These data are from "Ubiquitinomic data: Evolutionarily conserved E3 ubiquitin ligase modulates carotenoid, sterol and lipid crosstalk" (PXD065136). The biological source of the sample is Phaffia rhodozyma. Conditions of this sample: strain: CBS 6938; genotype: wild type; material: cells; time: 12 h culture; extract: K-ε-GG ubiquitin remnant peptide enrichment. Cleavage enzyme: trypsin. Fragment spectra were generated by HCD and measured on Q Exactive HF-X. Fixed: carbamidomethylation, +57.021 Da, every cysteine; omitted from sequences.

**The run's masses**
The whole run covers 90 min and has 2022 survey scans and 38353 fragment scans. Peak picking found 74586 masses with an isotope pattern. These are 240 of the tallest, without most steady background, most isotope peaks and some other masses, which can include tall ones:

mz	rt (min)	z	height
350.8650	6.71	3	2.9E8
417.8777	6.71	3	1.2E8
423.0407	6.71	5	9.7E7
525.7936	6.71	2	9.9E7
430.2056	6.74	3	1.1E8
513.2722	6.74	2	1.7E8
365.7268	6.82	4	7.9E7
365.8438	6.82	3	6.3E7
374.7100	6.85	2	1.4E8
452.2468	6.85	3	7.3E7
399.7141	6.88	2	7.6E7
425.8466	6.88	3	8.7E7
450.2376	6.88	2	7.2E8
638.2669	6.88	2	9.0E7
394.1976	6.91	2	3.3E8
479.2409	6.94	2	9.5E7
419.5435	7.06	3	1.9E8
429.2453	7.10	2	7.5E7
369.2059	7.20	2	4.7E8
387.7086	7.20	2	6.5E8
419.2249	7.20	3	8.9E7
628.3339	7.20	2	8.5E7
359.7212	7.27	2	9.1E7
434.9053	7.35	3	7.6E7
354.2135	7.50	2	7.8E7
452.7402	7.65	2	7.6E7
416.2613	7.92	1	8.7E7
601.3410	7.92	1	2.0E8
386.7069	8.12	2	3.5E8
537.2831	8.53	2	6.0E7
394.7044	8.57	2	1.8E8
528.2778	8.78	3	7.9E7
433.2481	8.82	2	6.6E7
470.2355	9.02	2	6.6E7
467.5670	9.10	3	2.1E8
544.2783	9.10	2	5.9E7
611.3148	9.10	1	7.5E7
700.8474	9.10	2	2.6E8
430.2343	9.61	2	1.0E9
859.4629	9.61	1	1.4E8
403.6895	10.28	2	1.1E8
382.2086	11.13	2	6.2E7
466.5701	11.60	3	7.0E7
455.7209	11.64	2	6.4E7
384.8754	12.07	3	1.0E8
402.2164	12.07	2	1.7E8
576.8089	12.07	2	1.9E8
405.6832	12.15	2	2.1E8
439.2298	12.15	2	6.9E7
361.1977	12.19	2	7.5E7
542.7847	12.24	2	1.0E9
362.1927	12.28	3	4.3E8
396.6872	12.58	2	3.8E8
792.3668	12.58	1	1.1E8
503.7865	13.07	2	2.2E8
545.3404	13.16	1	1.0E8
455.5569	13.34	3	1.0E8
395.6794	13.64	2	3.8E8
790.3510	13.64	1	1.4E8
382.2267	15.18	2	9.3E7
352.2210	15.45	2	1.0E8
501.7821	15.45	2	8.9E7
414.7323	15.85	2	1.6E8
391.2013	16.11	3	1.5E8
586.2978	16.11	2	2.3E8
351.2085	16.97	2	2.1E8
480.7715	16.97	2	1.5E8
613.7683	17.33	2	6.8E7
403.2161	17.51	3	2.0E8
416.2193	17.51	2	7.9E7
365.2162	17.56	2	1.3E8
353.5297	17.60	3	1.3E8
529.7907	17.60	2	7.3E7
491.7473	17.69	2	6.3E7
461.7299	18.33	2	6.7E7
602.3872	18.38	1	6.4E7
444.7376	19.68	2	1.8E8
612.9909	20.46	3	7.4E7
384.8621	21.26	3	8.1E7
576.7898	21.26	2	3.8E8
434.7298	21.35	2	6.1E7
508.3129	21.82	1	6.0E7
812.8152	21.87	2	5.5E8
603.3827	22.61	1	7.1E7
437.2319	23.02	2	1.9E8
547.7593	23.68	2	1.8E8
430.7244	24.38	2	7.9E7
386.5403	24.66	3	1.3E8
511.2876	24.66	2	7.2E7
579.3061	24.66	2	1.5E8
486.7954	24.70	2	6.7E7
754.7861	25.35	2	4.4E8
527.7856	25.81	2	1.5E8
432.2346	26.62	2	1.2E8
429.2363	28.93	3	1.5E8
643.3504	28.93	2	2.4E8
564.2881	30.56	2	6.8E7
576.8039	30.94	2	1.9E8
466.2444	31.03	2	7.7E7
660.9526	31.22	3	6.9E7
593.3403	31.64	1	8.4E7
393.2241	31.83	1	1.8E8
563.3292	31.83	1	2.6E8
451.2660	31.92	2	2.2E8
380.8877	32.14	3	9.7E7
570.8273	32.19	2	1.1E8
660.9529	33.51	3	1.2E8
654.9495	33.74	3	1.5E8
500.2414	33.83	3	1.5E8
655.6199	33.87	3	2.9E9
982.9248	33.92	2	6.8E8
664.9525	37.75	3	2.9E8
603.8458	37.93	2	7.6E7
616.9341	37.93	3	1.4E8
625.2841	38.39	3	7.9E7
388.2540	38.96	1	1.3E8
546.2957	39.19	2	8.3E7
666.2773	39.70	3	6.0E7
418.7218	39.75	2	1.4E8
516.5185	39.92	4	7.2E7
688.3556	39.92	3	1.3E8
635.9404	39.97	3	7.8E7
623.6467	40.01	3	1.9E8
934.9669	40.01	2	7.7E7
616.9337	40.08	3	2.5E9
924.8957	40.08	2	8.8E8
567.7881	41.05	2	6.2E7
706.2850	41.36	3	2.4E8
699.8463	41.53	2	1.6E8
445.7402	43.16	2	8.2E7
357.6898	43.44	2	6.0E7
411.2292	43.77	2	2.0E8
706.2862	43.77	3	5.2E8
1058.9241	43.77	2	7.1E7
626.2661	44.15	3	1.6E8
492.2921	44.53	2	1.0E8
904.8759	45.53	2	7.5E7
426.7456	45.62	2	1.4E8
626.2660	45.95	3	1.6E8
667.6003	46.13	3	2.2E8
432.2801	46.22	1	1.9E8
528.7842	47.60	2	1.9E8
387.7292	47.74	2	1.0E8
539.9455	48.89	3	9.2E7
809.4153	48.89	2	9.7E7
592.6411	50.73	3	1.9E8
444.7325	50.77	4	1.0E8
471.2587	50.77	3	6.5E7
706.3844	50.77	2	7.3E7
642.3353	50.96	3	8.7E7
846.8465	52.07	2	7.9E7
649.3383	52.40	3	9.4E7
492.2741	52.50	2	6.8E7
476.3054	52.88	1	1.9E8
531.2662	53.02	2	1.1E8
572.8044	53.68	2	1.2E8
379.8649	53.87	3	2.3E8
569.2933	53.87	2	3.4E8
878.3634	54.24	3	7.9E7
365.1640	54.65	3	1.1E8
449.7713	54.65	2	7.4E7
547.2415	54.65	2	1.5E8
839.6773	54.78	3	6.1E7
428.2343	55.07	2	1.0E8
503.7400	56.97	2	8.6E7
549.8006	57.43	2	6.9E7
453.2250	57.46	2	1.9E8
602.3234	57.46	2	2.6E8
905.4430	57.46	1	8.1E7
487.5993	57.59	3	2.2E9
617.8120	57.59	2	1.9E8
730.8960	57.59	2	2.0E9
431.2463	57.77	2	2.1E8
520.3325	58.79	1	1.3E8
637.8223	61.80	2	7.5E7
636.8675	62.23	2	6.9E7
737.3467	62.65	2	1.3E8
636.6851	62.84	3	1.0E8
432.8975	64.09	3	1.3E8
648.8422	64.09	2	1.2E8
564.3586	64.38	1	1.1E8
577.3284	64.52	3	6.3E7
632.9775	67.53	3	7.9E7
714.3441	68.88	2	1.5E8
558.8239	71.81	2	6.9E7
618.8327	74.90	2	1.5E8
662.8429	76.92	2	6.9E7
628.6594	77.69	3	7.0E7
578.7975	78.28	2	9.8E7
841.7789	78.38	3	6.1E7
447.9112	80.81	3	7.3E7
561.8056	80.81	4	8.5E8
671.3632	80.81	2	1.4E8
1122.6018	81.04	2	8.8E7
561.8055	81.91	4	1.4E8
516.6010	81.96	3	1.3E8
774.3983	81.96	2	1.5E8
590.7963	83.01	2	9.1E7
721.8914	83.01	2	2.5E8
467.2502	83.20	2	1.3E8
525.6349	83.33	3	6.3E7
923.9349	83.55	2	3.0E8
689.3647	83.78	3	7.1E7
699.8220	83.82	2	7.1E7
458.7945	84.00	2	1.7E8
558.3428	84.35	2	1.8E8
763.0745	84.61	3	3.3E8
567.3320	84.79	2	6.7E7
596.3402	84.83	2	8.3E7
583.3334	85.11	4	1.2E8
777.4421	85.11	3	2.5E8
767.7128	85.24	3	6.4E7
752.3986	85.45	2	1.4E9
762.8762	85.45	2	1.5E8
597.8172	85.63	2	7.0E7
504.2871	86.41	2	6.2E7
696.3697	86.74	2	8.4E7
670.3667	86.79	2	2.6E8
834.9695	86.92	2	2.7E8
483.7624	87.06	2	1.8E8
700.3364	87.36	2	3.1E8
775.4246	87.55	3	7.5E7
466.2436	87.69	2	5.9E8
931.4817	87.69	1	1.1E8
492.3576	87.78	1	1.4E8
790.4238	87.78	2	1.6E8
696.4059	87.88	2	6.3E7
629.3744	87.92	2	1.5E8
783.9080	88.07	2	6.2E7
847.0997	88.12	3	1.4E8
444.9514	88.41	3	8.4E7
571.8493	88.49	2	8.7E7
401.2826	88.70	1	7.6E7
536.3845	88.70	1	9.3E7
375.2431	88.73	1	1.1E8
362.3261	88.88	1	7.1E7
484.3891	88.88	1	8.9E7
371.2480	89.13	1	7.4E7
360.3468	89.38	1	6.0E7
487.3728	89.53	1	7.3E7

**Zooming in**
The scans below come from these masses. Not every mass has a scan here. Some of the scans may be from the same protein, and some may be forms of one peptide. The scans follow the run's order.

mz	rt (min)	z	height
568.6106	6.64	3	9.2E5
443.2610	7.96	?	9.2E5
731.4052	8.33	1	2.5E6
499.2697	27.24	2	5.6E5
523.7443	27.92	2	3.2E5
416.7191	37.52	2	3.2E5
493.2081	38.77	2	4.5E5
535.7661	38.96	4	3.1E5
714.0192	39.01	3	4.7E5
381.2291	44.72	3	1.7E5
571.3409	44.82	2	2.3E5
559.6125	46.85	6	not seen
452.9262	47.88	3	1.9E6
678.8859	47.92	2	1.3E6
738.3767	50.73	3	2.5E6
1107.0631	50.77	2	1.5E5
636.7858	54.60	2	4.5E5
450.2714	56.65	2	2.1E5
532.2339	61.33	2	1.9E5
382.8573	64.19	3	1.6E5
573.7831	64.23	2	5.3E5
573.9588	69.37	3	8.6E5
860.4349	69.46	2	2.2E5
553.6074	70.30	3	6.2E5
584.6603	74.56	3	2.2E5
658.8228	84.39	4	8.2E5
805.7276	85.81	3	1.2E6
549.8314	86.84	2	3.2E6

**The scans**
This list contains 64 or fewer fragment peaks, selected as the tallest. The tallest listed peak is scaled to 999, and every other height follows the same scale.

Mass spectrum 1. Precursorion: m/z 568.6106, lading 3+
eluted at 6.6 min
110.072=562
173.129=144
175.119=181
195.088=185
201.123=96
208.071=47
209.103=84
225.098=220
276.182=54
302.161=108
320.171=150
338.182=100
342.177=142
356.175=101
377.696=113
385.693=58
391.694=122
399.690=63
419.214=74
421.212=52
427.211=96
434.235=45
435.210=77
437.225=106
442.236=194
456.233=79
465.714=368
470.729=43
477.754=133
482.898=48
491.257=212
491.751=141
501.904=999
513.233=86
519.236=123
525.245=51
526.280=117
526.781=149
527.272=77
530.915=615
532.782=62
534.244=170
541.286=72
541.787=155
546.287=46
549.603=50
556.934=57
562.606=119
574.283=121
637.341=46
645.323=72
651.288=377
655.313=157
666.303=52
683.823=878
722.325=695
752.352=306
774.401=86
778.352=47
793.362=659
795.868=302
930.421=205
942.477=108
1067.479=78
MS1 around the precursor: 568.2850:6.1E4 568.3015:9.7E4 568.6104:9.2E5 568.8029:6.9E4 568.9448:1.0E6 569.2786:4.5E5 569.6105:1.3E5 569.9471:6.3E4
Interpretation: ISHGK(gg)HHAACGSATR
Estimated probability: 99%
Protein: Delta 12 fatty acid desaturase (A0A0F7SXQ6, Phaffia rhodozyma)
Fragment assignments: y1 175.119 | y4 434.235 | y5 491.257 | y6 651.288 | y7 722.325 | y8 793.362 | y9 930.421 | y9^2+ 465.714 | y10 1067.479 | y10^2+ 534.244 | y11^2+ 655.313 | y12^2+ 683.823 | y13^2+ 752.352 | y13^3+ 501.904 | y14^2+ 795.868 | y14^3+ 530.915 | b2 201.123 | b3 338.182 | b5 637.341 | b6 774.401 | b7^2+ 456.233 | b8^2+ 491.751 | b9^2+ 527.272 | b3-H2O 320.171 | a2 173.129 | precursor-H2O^3+ 562.606 | int(HG) 195.088 | int(HA) 209.103 | int(SH) 225.098 | int(HGK(gg)) 437.225 | int(HGK(gg)H) 574.283 | imm. H 110.072

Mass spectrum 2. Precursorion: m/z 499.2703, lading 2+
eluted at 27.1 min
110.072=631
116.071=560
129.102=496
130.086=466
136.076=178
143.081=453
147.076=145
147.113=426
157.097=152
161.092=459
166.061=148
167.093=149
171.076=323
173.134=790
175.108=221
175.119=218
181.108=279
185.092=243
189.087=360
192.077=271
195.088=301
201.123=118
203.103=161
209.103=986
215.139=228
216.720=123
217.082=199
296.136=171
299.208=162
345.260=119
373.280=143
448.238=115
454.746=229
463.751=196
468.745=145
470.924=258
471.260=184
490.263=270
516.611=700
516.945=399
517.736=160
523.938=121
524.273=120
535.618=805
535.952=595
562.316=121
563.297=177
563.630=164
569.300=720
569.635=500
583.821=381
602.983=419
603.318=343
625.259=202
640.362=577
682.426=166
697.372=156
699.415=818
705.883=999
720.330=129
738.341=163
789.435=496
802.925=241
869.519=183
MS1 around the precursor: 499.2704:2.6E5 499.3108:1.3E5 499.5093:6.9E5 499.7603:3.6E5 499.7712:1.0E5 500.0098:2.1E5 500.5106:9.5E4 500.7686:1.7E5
Interpretation: AHTEADLLK
Estimated probability: 99%
Protein: Acetyl-coenzyme A synthetase (A0A0F7SUN2, Phaffia rhodozyma)
Fragment assignments: y1 147.113 | y3 373.280 | y7 789.435 | y8^2+ 463.751 | b2 209.103 | b6 625.259 | b7 738.341 | y1-H2O 129.102 | y1-NH3 130.086 | y8-H2O^2+ 454.746 | b7-H2O 720.330 | a2 181.108 | precursor-H2O^2+ 490.263 | imm. H 110.072

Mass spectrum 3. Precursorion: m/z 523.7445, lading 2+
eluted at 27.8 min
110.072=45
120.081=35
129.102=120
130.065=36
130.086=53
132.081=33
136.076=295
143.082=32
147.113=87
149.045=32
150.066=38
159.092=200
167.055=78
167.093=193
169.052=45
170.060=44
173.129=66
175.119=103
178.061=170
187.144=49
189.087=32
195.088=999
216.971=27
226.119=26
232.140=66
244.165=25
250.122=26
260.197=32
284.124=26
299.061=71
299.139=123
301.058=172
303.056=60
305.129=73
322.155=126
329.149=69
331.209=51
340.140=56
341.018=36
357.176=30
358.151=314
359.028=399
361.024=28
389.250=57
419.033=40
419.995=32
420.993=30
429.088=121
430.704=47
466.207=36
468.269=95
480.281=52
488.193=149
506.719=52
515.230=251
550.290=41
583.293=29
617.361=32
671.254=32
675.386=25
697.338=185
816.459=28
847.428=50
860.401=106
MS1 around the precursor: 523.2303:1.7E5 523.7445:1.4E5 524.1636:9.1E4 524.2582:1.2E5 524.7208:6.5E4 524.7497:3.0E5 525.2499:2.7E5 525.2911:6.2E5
Interpretation: WYNDHVGR
Estimated probability: 98%
Protein: Acetyl-coenzyme A synthetase (A0A0F7SUN2, Phaffia rhodozyma)
Fragment assignments: y1 175.119 | y2 232.140 | y3 331.209 | y4 468.269 | y5 583.293 | y6 697.338 | y7 860.401 | y7^2+ 430.704 | a2 322.155 | precursor-NH3^2+ 515.230 | int(NDHV) 466.207 | imm. H 110.072 | imm. Y 136.076 | imm. W 159.092

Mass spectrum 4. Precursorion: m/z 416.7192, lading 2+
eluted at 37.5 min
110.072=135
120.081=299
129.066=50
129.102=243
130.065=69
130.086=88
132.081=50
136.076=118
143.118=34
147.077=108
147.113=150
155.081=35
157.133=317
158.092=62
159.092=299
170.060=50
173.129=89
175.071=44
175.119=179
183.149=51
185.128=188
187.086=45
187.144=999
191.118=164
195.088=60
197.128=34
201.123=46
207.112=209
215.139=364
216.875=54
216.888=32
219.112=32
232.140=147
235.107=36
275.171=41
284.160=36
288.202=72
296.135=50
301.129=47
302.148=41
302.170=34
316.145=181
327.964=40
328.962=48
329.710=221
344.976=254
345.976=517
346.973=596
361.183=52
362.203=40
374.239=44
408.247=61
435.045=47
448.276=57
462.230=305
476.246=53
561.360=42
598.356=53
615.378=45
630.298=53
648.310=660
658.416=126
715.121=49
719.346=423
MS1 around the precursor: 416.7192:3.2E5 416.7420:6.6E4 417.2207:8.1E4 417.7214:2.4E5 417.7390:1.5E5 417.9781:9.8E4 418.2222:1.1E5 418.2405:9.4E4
Interpretation: IAWTEGR
Estimated probability: 99%
Protein: Acetyl-coenzyme A synthetase (A0A0F7SUN2, Phaffia rhodozyma)
Fragment assignments: y1 175.119 | y2 232.140 | y3 361.183 | y4 462.230 | y5 648.310 | y6 719.346 | b2 185.128 | y1-NH3 158.092 | y5-H2O 630.298 | y5-NH3^2+ 316.145 | a2 157.133 | imm. W 159.092

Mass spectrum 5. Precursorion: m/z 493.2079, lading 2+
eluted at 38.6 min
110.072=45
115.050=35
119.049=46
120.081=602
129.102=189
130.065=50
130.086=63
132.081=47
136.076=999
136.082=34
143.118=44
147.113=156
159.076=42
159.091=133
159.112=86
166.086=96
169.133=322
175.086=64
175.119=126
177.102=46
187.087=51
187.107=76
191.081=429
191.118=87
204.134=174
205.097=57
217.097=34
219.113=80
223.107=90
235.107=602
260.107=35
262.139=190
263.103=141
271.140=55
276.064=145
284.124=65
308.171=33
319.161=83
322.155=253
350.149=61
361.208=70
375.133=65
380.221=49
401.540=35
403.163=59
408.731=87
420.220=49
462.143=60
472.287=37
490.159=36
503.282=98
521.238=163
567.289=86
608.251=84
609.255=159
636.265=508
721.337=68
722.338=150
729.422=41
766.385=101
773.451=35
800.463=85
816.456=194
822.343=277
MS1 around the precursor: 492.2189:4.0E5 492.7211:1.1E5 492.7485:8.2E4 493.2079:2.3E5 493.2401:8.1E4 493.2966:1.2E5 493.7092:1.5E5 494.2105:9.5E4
Interpretation: YWDCVDK
Estimated probability: 99%
Protein: Acetyl-coenzyme A synthetase (A0A0F7SUN2, Phaffia rhodozyma)
Fragment assignments: y1 147.113 | y2 262.139 | y3 361.208 | y4 521.238 | y5 636.265 | y6 822.343 | b2 350.149 | y1-H2O 129.102 | y1-NH3 130.086 | y6-NH3^2+ 403.163 | a2 322.155 | int(DCV) 375.133 | int(WDC) 462.143 | int(DCVD) 490.159 | imm. Y 136.076 | imm. W 159.091

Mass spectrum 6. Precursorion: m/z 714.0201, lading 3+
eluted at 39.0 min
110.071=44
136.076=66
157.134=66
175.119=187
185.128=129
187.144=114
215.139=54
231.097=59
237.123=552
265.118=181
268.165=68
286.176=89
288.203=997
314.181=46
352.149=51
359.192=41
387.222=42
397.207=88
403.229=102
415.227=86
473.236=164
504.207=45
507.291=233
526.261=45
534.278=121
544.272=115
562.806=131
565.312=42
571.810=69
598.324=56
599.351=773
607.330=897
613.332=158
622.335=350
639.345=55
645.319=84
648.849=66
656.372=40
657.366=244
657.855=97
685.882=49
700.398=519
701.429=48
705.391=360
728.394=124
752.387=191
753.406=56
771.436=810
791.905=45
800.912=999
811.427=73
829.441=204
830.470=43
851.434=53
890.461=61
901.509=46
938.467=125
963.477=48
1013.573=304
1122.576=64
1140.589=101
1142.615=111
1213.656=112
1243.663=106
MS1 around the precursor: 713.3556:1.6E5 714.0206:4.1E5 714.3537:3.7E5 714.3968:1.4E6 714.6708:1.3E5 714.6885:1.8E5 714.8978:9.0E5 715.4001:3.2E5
Interpretation: TYSSTPPTSTQVHQELHAR
Estimated probability: 90%
Protein: Protein tyrosine phosphatase, contains fn3 domain (A0A0F7SL12, Phaffia rhodozyma)
Fragment assignments: y1 175.119 | y6 753.406 | y7 890.461 | y13^2+ 752.387 | y14^2+ 800.912 | y15^2+ 851.434 | y17^2+ 938.467 | b2 265.118 | b3 352.149 | y5-H2O 607.330 | y14-H2O^2+ 791.905 | a2 237.123 | int(TPPT) 397.207 | imm. H 110.071 | imm. Y 136.076
Probable co-eluting peptide: TLPGSAAETSIRPK, charge 2, m/z 714.40; its peaks: b2 215.139 | y6 701.429 | y7 830.470 | y8 901.509 | y12 1213.656

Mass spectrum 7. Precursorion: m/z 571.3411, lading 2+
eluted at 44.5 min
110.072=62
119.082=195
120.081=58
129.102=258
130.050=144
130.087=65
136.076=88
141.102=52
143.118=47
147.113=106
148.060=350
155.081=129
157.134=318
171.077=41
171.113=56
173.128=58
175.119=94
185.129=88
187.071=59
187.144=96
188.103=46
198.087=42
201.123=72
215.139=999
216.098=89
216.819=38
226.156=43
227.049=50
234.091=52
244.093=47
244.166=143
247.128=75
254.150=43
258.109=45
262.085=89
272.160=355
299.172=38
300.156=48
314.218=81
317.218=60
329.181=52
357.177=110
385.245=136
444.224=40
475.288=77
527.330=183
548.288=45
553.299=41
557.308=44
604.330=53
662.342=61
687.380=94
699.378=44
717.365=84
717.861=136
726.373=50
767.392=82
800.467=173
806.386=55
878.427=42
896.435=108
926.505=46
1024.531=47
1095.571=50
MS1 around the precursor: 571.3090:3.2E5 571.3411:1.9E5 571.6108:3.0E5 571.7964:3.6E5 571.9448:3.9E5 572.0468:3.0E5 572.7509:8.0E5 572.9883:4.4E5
Interpretation: K(gg)VIGPFAAPK
Estimated probability: 90%
Protein: Acetyl-coenzyme A synthetase (A0A0F7SUN2, Phaffia rhodozyma)
Fragment assignments: y1 147.113 | y2 244.166 | y7 687.380 | y8 800.467 | y1-H2O 129.102 | y1-NH3 130.087 | y2-H2O 226.156 | a2 314.218 | imm. F 120.081
Probable co-eluting peptide: TCQEVAKEYESAGIK, charge 3, m/z 571.61; its peaks: b2 262.085 | y3 317.218 | y5 475.288 | y6 604.330 | y7 767.392 | y8 896.435 | y9 1024.531 | y10 1095.571

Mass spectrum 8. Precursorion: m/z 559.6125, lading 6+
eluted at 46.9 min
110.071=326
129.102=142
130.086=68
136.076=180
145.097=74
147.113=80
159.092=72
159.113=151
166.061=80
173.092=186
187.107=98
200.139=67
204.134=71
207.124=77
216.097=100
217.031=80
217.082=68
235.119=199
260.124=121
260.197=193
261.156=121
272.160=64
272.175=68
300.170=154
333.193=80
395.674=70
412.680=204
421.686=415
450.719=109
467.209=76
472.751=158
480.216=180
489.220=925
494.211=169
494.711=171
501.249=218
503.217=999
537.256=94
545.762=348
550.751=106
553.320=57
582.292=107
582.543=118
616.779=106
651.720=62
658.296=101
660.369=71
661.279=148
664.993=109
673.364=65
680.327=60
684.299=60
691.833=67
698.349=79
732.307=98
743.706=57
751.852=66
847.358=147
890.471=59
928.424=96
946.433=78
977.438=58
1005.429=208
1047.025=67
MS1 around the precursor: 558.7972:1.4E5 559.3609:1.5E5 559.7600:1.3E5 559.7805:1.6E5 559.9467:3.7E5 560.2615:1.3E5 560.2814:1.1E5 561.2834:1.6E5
Interpretation: VSGTHPDHPVPHVGPTLQHYHDFHAQTVGGK
Estimated probability: 90%
Protein: Acetyl-coenzyme A synthetase (A0A0F7SUN2, Phaffia rhodozyma)
Fragment assignments: y1 147.113 | y2 204.134 | y3 261.156 | y7 660.369 | y9^2+ 472.751 | y12^2+ 680.327 | y18^3+ 664.993 | y20^3+ 743.706 | b2 187.107 | b9 928.424 | y1-H2O 129.102 | y1-NH3 130.086 | a2 159.113 | imm. H 110.071 | imm. Y 136.076

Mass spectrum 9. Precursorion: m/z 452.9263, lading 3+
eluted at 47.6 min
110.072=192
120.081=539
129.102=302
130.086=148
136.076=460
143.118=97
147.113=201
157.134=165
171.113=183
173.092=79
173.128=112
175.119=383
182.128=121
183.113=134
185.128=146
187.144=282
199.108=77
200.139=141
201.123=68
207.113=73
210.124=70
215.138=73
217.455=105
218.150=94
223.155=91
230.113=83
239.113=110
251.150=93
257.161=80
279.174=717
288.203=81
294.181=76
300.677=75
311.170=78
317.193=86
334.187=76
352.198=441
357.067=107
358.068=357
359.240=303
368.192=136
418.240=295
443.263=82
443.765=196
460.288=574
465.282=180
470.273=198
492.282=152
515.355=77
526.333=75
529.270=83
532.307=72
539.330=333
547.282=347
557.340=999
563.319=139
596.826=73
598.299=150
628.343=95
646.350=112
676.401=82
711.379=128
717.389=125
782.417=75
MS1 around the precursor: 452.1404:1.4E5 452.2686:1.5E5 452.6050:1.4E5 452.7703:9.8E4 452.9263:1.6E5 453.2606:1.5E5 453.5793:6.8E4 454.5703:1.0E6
Interpretation: ITHIYTAPTAIR
Estimated probability: 99%
Protein: Acetyl-coenzyme A synthetase (A0A0F7SUN2, Phaffia rhodozyma)
Fragment assignments: y1 175.119 | y2 288.203 | y3 359.240 | y4 460.288 | y5 557.340 | y5^2+ 279.174 | b2 215.138 | b3 352.198 | b4 465.282 | b5 628.343 | y4-NH3 443.263 | y5-H2O 539.330 | b3-H2O 334.187 | b6-H2O 711.379 | b7-H2O 782.417 | a2 187.144 | int(AI-CO) 157.134 | int(PT-CO) 171.113 | int(TA) 173.092 | int(AI) 185.128 | int(PT) 199.108 | int(HI-CO) 223.155 | int(TH) 239.113 | int(HI) 251.150 | imm. H 110.072 | imm. Y 136.076

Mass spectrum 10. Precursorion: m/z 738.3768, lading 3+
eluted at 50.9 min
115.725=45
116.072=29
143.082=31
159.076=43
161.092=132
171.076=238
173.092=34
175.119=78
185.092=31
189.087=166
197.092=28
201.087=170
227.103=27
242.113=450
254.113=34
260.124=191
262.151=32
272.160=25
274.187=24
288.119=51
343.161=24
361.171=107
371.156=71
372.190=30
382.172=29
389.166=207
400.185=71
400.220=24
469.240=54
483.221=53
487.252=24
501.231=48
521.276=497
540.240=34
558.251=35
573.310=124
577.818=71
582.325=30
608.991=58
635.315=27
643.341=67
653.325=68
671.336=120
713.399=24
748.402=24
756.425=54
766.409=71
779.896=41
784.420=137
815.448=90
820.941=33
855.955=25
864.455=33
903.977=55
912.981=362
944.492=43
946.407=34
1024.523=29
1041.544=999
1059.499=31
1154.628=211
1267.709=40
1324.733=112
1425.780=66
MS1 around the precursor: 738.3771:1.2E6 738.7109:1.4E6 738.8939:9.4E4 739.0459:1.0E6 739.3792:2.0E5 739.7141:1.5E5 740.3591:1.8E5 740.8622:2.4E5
Interpretation: TSAEPSSGATGLLPEK(gg)GNQVR
Estimated probability: 99%
Protein: Predicted UDP-galactose transporter (A0A0F7SRX5, Phaffia rhodozyma)
Fragment assignments: y1 175.119 | y2 274.187 | y5 573.310 | y6 815.448 | y7 944.492 | y8 1041.544 | y8^2+ 521.276 | y9 1154.628 | y9^2+ 577.818 | y10 1267.709 | y11 1324.733 | y12 1425.780 | y12^2+ 713.399 | y15^2+ 820.941 | y16^2+ 864.455 | y17^2+ 912.981 | b2 189.087 | b3 260.124 | b4 389.166 | b11 946.407 | b12 1059.499 | y8-NH3 1024.523 | y17-H2O^2+ 903.977 | b2-H2O 171.076 | b3-H2O 242.113 | b4-H2O 371.156 | a2 161.092 | a4 361.171 | int(SA) 159.076 | int(AT) 173.092 | int(PS) 185.092 | int(AE) 201.087 | int(EP) 227.103 | int(TGL) 272.160 | int(SAE) 288.119 | int(EK(gg)) 372.190 | int(PSSGA) 400.185 | int(PEK(gg)) 469.240 | int(PSSGAT) 501.231 | int(LPEK(gg)) 582.325

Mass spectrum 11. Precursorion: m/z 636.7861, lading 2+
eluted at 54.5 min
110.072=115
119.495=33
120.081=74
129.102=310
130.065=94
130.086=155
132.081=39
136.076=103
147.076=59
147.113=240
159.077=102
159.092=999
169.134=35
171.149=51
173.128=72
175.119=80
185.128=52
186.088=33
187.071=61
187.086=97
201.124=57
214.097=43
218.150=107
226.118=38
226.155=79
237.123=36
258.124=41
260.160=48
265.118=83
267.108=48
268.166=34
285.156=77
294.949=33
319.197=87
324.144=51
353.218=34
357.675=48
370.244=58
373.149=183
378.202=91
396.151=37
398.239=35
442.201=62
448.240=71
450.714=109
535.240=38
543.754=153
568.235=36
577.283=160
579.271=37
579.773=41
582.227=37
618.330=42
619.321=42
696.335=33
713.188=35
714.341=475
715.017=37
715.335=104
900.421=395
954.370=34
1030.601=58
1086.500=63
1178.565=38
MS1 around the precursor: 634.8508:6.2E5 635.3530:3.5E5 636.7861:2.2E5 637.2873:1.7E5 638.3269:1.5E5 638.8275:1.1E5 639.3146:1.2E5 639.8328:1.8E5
Interpretation: DAWWHEETAK
Estimated probability: 99%
Protein: Acetyl-coenzyme A synthetase (A0A0F7SUN2, Phaffia rhodozyma)
Fragment assignments: y1 147.113 | y2 218.150 | y3 319.197 | y4 448.240 | y5 577.283 | y6 714.341 | y6^2+ 357.675 | y7 900.421 | y7^2+ 450.714 | y8 1086.500 | y8^2+ 543.754 | y9^2+ 579.271 | b2 187.071 | b3 373.149 | b7 954.370 | y1-H2O 129.102 | y1-NH3 130.086 | y2-NH3 201.124 | y6-H2O 696.335 | y7-NH3^2+ 442.201 | y8-NH3^2+ 535.240 | a2 159.077 | int(AW) 258.124 | int(HE) 267.108 | int(WH) 324.144 | int(HEE) 396.151 | int(WHEE) 582.227 | imm. H 110.072 | imm. W 159.092 | y9^2+ M+1 579.773

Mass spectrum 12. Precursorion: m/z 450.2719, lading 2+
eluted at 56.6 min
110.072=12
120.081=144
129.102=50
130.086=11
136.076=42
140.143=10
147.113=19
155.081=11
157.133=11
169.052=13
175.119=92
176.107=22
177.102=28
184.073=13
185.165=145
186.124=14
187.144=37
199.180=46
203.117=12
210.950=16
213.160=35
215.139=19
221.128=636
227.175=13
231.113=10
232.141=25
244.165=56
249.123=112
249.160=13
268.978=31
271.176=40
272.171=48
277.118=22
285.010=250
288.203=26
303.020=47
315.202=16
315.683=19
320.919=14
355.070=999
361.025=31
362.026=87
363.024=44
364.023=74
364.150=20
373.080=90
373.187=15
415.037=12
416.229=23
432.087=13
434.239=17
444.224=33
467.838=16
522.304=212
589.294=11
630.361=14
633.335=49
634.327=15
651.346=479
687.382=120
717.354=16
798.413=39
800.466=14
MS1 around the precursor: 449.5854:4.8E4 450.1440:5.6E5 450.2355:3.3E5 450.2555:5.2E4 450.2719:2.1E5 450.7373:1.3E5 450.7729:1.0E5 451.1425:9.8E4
Relative to scan 7, this peptide measures about 242.14 Da lighter. Recurring here: scan 7's y1, y2, y7 and y8.
Interpretation: VIGPFAAPK
Estimated probability: 90%
Protein: Acetyl-coenzyme A synthetase (A0A0F7SUN2, Phaffia rhodozyma)
Fragment assignments: y1 147.113 | y2 244.165 | y3 315.202 | y6 630.361 | y6^2+ 315.683 | y7 687.382 | y8 800.466 | b2 213.160 | y1-H2O 129.102 | y1-NH3 130.086 | a2 185.165 | imm. F 120.081

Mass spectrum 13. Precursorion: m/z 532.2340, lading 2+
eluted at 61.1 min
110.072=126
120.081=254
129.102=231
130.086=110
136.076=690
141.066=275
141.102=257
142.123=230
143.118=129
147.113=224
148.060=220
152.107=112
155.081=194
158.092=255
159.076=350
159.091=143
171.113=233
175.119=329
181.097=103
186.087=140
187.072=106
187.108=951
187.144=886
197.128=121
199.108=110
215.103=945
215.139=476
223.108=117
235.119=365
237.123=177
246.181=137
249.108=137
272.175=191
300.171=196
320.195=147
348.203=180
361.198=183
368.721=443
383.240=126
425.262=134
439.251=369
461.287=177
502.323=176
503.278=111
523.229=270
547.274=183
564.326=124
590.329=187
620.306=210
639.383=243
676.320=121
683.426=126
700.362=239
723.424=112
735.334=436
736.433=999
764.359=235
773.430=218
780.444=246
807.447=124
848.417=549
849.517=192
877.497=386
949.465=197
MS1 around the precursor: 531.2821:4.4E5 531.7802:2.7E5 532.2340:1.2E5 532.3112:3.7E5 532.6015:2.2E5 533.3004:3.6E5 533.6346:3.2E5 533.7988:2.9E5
Interpretation: QGSDEWWR
Estimated probability: 90%
Protein: Acetyl-coenzyme A synthetase (A0A0F7SUN2, Phaffia rhodozyma)
Fragment assignments: y1 175.119 | y2 361.198 | y3 547.274 | y4 676.320 | b2 186.087 | a2 158.092 | precursor-H2O^2+ 523.229 | imm. W 159.091
Probable co-eluting peptide: DVLPHLIEK, charge 2, m/z 532.31; its peaks: y1 147.113 | b2 215.103 | y4 502.323 | y5 639.383 | y6 736.433 | y7 849.517

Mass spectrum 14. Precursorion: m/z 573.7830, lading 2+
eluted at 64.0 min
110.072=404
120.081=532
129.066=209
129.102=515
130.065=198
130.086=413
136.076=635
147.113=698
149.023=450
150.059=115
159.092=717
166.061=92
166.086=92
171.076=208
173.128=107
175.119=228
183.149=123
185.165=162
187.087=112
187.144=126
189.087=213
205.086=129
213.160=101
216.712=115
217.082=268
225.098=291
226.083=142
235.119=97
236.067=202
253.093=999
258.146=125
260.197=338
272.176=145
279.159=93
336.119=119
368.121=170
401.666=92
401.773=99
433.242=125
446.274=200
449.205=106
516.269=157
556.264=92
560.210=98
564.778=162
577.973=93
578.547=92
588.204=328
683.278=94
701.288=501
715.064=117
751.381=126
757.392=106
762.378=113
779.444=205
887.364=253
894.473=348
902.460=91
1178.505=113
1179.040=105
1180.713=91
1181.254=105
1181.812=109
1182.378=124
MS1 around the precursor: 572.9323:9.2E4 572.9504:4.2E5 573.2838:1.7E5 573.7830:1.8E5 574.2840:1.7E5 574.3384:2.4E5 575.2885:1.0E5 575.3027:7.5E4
Interpretation: DHDGYIWIK
Estimated probability: 99%
Protein: Acetyl-coenzyme A synthetase (A0A0F7SUN2, Phaffia rhodozyma)
Fragment assignments: y1 147.113 | y2 260.197 | y3 446.274 | y6 779.444 | y7 894.473 | y8^2+ 516.269 | b2 253.093 | b3 368.121 | b5 588.204 | b6 701.288 | b7 887.364 | y1-H2O 129.102 | y1-NH3 130.086 | b6-H2O 683.278 | a2 225.098 | a5 560.210 | precursor-H2O^2+ 564.778 | int(DGY) 336.119 | int(DGYI) 449.205 | imm. H 110.072 | imm. Y 136.076 | imm. W 159.092

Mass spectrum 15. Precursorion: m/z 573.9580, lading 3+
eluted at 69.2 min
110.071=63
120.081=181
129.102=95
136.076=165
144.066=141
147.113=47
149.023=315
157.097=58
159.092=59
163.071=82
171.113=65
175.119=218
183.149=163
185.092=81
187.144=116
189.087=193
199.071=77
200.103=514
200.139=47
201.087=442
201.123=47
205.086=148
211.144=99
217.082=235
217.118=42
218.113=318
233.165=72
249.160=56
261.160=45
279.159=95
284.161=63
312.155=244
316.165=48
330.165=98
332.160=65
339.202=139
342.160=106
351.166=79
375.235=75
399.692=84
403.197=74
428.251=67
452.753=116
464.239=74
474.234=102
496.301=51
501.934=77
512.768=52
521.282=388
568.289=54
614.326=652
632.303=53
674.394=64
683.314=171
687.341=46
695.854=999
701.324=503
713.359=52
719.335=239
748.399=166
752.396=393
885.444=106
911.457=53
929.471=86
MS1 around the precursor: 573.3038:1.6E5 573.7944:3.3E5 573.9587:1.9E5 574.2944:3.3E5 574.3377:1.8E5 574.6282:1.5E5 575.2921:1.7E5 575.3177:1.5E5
Interpretation: DTLYWHRPFETVR
Estimated probability: 99%
Protein: Acetyl-coenzyme A synthetase (A0A0F7SUN2, Phaffia rhodozyma)
Fragment assignments: y1 175.119 | y3 375.235 | y6 748.399 | y7^2+ 452.753 | y8^2+ 521.282 | y9^2+ 614.326 | y10^2+ 695.854 | y10^3+ 464.239 | y11^2+ 752.396 | y11^3+ 501.934 | b2 217.082 | b3 330.165 | y8-NH3^2+ 512.768 | y10-NH3^2+ 687.341 | b2-H2O 199.071 | b3-H2O 312.155 | a2 189.087 | int(TV) 201.123 | imm. H 110.071 | imm. F 120.081 | imm. Y 136.076 | imm. W 159.092

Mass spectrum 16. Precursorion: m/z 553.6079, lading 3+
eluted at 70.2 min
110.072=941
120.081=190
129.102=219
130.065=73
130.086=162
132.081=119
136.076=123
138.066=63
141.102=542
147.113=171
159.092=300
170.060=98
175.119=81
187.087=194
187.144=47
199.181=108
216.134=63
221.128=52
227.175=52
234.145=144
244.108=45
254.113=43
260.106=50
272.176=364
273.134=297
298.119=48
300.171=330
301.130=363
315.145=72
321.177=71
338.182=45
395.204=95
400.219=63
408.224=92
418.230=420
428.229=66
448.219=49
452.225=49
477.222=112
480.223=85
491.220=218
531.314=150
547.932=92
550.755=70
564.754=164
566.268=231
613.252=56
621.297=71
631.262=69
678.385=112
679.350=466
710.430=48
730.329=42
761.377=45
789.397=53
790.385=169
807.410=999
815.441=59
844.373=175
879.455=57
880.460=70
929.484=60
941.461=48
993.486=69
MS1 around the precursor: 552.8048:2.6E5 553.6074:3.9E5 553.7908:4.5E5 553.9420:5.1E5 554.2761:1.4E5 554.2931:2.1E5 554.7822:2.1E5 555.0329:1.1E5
Interpretation: HYGWSVNHFLPSSK
Estimated probability: 99%
Protein: Delta 12 fatty acid desaturase (A0A0F7SXQ6, Phaffia rhodozyma)
Fragment assignments: y1 147.113 | y2 234.145 | y3 321.177 | y4 418.230 | y5 531.314 | y6 678.385 | y7 815.441 | y7^2+ 408.224 | y8 929.484 | y13^2+ 761.377 | b2 301.130 | b5 631.262 | b6 730.329 | b7 844.373 | b8^2+ 491.220 | b9^2+ 564.754 | b10^2+ 621.297 | y1-H2O 129.102 | y1-NH3 130.086 | y2-H2O 216.134 | y4-H2O 400.219 | b5-H2O 613.252 | a2 273.134 | precursor-NH3^3+ 547.932 | int(GW) 244.108 | imm. H 110.072 | imm. F 120.081 | imm. Y 136.076 | imm. W 159.092
Probable co-eluting peptide: LWQLNNYR, charge 2, m/z 553.79; its peaks: y1 175.119 | b2 300.171 | y2 338.182 | b3 428.229 | y3 452.225 | y4 566.268 | y5 679.350 | y6 807.410 | y7 993.486

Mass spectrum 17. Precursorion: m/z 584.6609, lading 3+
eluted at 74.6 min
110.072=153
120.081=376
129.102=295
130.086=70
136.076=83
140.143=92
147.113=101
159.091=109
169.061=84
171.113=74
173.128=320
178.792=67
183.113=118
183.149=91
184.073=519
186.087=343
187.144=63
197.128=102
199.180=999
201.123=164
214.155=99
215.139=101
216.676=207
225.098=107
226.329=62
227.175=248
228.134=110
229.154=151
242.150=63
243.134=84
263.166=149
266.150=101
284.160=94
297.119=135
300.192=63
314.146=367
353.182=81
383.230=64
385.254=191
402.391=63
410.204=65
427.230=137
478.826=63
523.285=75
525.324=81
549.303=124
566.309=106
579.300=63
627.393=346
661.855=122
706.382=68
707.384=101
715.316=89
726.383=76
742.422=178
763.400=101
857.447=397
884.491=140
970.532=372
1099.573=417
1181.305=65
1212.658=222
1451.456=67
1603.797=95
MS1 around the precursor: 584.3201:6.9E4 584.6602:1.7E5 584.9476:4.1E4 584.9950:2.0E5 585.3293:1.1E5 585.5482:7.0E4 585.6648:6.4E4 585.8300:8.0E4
Interpretation: LLGQQIELDDK(gg)RPL
Estimated probability: 99%
Protein: Predicted UDP-galactose transporter (A0A0F7SRX5, Phaffia rhodozyma)
Fragment assignments: y2 229.154 | y3 385.254 | y4 627.393 | y5 742.422 | y6 857.447 | y7 970.532 | y8 1099.573 | y9 1212.658 | y12^2+ 763.400 | b2 227.175 | y10-H2O^2+ 661.855 | y11-NH3^2+ 726.383 | b5-NH3 523.285 | a2 199.180 | int(GQQ) 314.146 | int(LGQQ) 427.230

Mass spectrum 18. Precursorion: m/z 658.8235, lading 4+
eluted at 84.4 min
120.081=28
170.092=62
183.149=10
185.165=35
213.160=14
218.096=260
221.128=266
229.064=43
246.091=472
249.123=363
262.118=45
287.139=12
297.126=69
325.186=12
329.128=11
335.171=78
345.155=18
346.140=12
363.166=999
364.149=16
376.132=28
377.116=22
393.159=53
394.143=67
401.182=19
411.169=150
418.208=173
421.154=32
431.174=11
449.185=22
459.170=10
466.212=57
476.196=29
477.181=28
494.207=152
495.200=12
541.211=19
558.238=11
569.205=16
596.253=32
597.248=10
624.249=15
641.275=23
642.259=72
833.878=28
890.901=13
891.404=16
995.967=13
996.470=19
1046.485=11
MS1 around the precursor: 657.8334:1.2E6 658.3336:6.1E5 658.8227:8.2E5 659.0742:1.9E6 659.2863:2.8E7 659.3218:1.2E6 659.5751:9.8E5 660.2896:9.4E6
Interpretation: VIGSVGEPINPEAWHWYNDHVGR
Estimated probability: 60%
Protein: Acetyl-coenzyme A synthetase (A0A0F7SUN2, Phaffia rhodozyma), if the peptide is right
Fragment assignments: y8 1046.485 | y13^2+ 833.878 | y14^2+ 890.901 | y16^2+ 995.967 | b2 213.160 | a2 185.165 | y14^2+ M+1 891.404 | y16^2+ M+1 996.470

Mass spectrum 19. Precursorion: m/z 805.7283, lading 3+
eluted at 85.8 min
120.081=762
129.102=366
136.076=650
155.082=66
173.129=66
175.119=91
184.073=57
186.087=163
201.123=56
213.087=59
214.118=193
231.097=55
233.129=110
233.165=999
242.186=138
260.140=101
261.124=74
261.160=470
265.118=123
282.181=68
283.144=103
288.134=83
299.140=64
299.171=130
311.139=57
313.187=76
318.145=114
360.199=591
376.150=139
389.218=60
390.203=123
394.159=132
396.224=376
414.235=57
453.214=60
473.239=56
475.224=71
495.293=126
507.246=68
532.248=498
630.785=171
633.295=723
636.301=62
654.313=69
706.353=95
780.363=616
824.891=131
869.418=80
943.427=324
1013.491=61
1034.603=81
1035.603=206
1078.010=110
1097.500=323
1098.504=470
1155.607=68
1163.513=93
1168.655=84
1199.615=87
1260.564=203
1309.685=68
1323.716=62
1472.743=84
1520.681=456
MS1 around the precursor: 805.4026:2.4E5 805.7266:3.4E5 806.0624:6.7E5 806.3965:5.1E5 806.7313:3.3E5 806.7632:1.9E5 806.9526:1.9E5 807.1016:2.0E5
Interpretation: FLETYLKPYPGYYFTGDGAGR
Estimated probability: 99%
Protein: Acetyl-coenzyme A synthetase (A0A0F7SUN2, Phaffia rhodozyma)
Fragment assignments: y1 175.119 | y4 360.199 | y5 475.224 | y6 532.248 | y7 633.295 | y8 780.363 | y9 943.427 | y11 1163.513 | y12 1260.564 | y12^2+ 630.785 | y14 1520.681 | y15^2+ 824.891 | y18^2+ 1013.491 | y19^2+ 1078.010 | b2 261.160 | b3 390.203 | b5 654.313 | b9 1155.607 | b11 1309.685 | b12 1472.743 | b4-H2O 473.239 | b5-H2O 636.301 | a2 233.165 | int(PG) 155.082 | int(GAG) 186.087 | int(ET-H2O) 213.087 | int(ET) 231.097 | int(PY-CO) 233.129 | int(LK) 242.186 | int(PY) 261.124 | int(TY) 265.118 | int(YF-CO) 283.144 | int(YF) 311.139 | int(YPG) 318.145 | int(ETY-H2O) 376.150 | int(KPY) 389.218 | int(ETY) 394.159 | int(LETY) 507.246 | imm. F 120.081 | imm. Y 136.076

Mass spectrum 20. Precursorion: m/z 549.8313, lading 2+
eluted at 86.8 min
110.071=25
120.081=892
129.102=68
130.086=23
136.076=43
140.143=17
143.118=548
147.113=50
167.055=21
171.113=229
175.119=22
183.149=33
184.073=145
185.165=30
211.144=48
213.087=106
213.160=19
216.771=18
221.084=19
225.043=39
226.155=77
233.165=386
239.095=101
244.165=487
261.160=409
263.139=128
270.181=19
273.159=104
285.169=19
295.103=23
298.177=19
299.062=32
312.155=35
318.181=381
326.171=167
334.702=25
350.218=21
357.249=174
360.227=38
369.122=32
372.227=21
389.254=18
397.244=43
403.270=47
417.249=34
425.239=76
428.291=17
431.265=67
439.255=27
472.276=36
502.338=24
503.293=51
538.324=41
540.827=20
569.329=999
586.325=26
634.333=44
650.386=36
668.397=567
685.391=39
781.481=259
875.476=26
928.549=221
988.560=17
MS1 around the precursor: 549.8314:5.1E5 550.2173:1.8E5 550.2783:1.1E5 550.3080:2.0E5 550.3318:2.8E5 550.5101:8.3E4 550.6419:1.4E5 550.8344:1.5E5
Interpretation: GIFLVPDLPK
Estimated probability: 99%
Protein: Acetyl-coenzyme A synthetase (A0A0F7SUN2, Phaffia rhodozyma)
Fragment assignments: y1 147.113 | y2 244.165 | y3 357.249 | y4 472.276 | y5 569.329 | y5^2+ 285.169 | y6 668.397 | y6^2+ 334.702 | y7 781.481 | y8 928.549 | b2 171.113 | b3 318.181 | b4 431.265 | y1-H2O 129.102 | y1-NH3 130.086 | y2-H2O 226.155 | y6-H2O 650.386 | a2 143.118 | a4 403.270 | precursor-H2O^2+ 540.827 | int(LP-CO) 183.149 | int(LV-CO) 185.165 | int(LP) 211.144 | int(PD) 213.087 | int(LV) 213.160 | int(IF-CO) 233.165 | int(IF) 261.160 | int(VPD) 312.155 | int(PDL) 326.171 | int(FLV) 360.227 | int(LVPD) 425.239 | imm. F 120.081

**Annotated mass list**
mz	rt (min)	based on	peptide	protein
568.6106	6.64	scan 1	ISHGK(gg)HHAACGSATR	Delta 12 fatty acid desaturase (A0A0F7SXQ6)
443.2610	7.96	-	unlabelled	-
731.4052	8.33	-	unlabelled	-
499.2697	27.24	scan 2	AHTEADLLK	Acetyl-coenzyme A synthetase (A0A0F7SUN2)
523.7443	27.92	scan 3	WYNDHVGR	Acetyl-coenzyme A synthetase (A0A0F7SUN2)
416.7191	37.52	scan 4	IAWTEGR	Acetyl-coenzyme A synthetase (A0A0F7SUN2)
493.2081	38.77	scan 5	YWDCVDK	Acetyl-coenzyme A synthetase (A0A0F7SUN2)
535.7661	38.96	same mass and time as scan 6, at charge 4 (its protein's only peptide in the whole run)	TYSSTPPTSTQVHQELHAR	Protein tyrosine phosphatase, contains fn3 domain (A0A0F7SL12) (rests on one peptide)
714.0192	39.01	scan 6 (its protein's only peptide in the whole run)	TYSSTPPTSTQVHQELHAR	Protein tyrosine phosphatase, contains fn3 domain (A0A0F7SL12) (rests on one peptide)
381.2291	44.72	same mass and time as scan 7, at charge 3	K(gg)VIGPFAAPK	Acetyl-coenzyme A synthetase (A0A0F7SUN2)
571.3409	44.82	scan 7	K(gg)VIGPFAAPK	Acetyl-coenzyme A synthetase (A0A0F7SUN2)
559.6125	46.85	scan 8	VSGTHPDHPVPHVGPTLQHYHDFHAQTVGGK	Acetyl-coenzyme A synthetase (A0A0F7SUN2)
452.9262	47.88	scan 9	ITHIYTAPTAIR	Acetyl-coenzyme A synthetase (A0A0F7SUN2)
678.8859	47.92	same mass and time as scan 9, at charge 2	ITHIYTAPTAIR	Acetyl-coenzyme A synthetase (A0A0F7SUN2)
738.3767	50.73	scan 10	TSAEPSSGATGLLPEK(gg)GNQVR	Predicted UDP-galactose transporter (A0A0F7SRX5)
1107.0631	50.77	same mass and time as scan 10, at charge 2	TSAEPSSGATGLLPEK(gg)GNQVR	Predicted UDP-galactose transporter (A0A0F7SRX5)
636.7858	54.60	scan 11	DAWWHEETAK	Acetyl-coenzyme A synthetase (A0A0F7SUN2)
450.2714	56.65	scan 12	VIGPFAAPK	Acetyl-coenzyme A synthetase (A0A0F7SUN2)
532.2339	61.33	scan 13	QGSDEWWR	Acetyl-coenzyme A synthetase (A0A0F7SUN2)
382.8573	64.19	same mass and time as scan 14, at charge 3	DHDGYIWIK	Acetyl-coenzyme A synthetase (A0A0F7SUN2)
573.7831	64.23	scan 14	DHDGYIWIK	Acetyl-coenzyme A synthetase (A0A0F7SUN2)
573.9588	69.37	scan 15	DTLYWHRPFETVR	Acetyl-coenzyme A synthetase (A0A0F7SUN2)
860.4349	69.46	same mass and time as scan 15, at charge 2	DTLYWHRPFETVR	Acetyl-coenzyme A synthetase (A0A0F7SUN2)
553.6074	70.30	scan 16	HYGWSVNHFLPSSK	Delta 12 fatty acid desaturase (A0A0F7SXQ6)
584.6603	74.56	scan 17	LLGQQIELDDK(gg)RPL	Predicted UDP-galactose transporter (A0A0F7SRX5)
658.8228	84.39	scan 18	VIGSVGEPINPEAWHWYNDHVGR (uncertain)	Acetyl-coenzyme A synthetase (A0A0F7SUN2), if the peptide is right
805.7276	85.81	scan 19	FLETYLKPYPGYYFTGDGAGR	Acetyl-coenzyme A synthetase (A0A0F7SUN2)
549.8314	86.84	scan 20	GIFLVPDLPK	Acetyl-coenzyme A synthetase (A0A0F7SUN2)

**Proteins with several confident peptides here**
- Scans 1 and 16: 2 peptides of Delta 12 fatty acid desaturase (A0A0F7SXQ6, Phaffia rhodozyma). These scans cover residues 170-184 and 261-274 of its 470 residues.
- Scans 2, 3, 4, 5, 7, 8, 9, 11, 12, 13, 14, 15, 19 and 20: 14 peptides of Acetyl-coenzyme A synthetase (A0A0F7SUN2, Phaffia rhodozyma). These scans cover residues 17-55, 60-72, 239-255, 354-360, 363-374, 409-416, 498-527, 587-595 and 603-622 of its 666 residues. Scan 18 may belong here too.
- Scans 10 and 17: 2 peptides of Predicted UDP-galactose transporter (A0A0F7SRX5, Phaffia rhodozyma). These scans cover residues 69-89 and 394-407 of its 407 residues.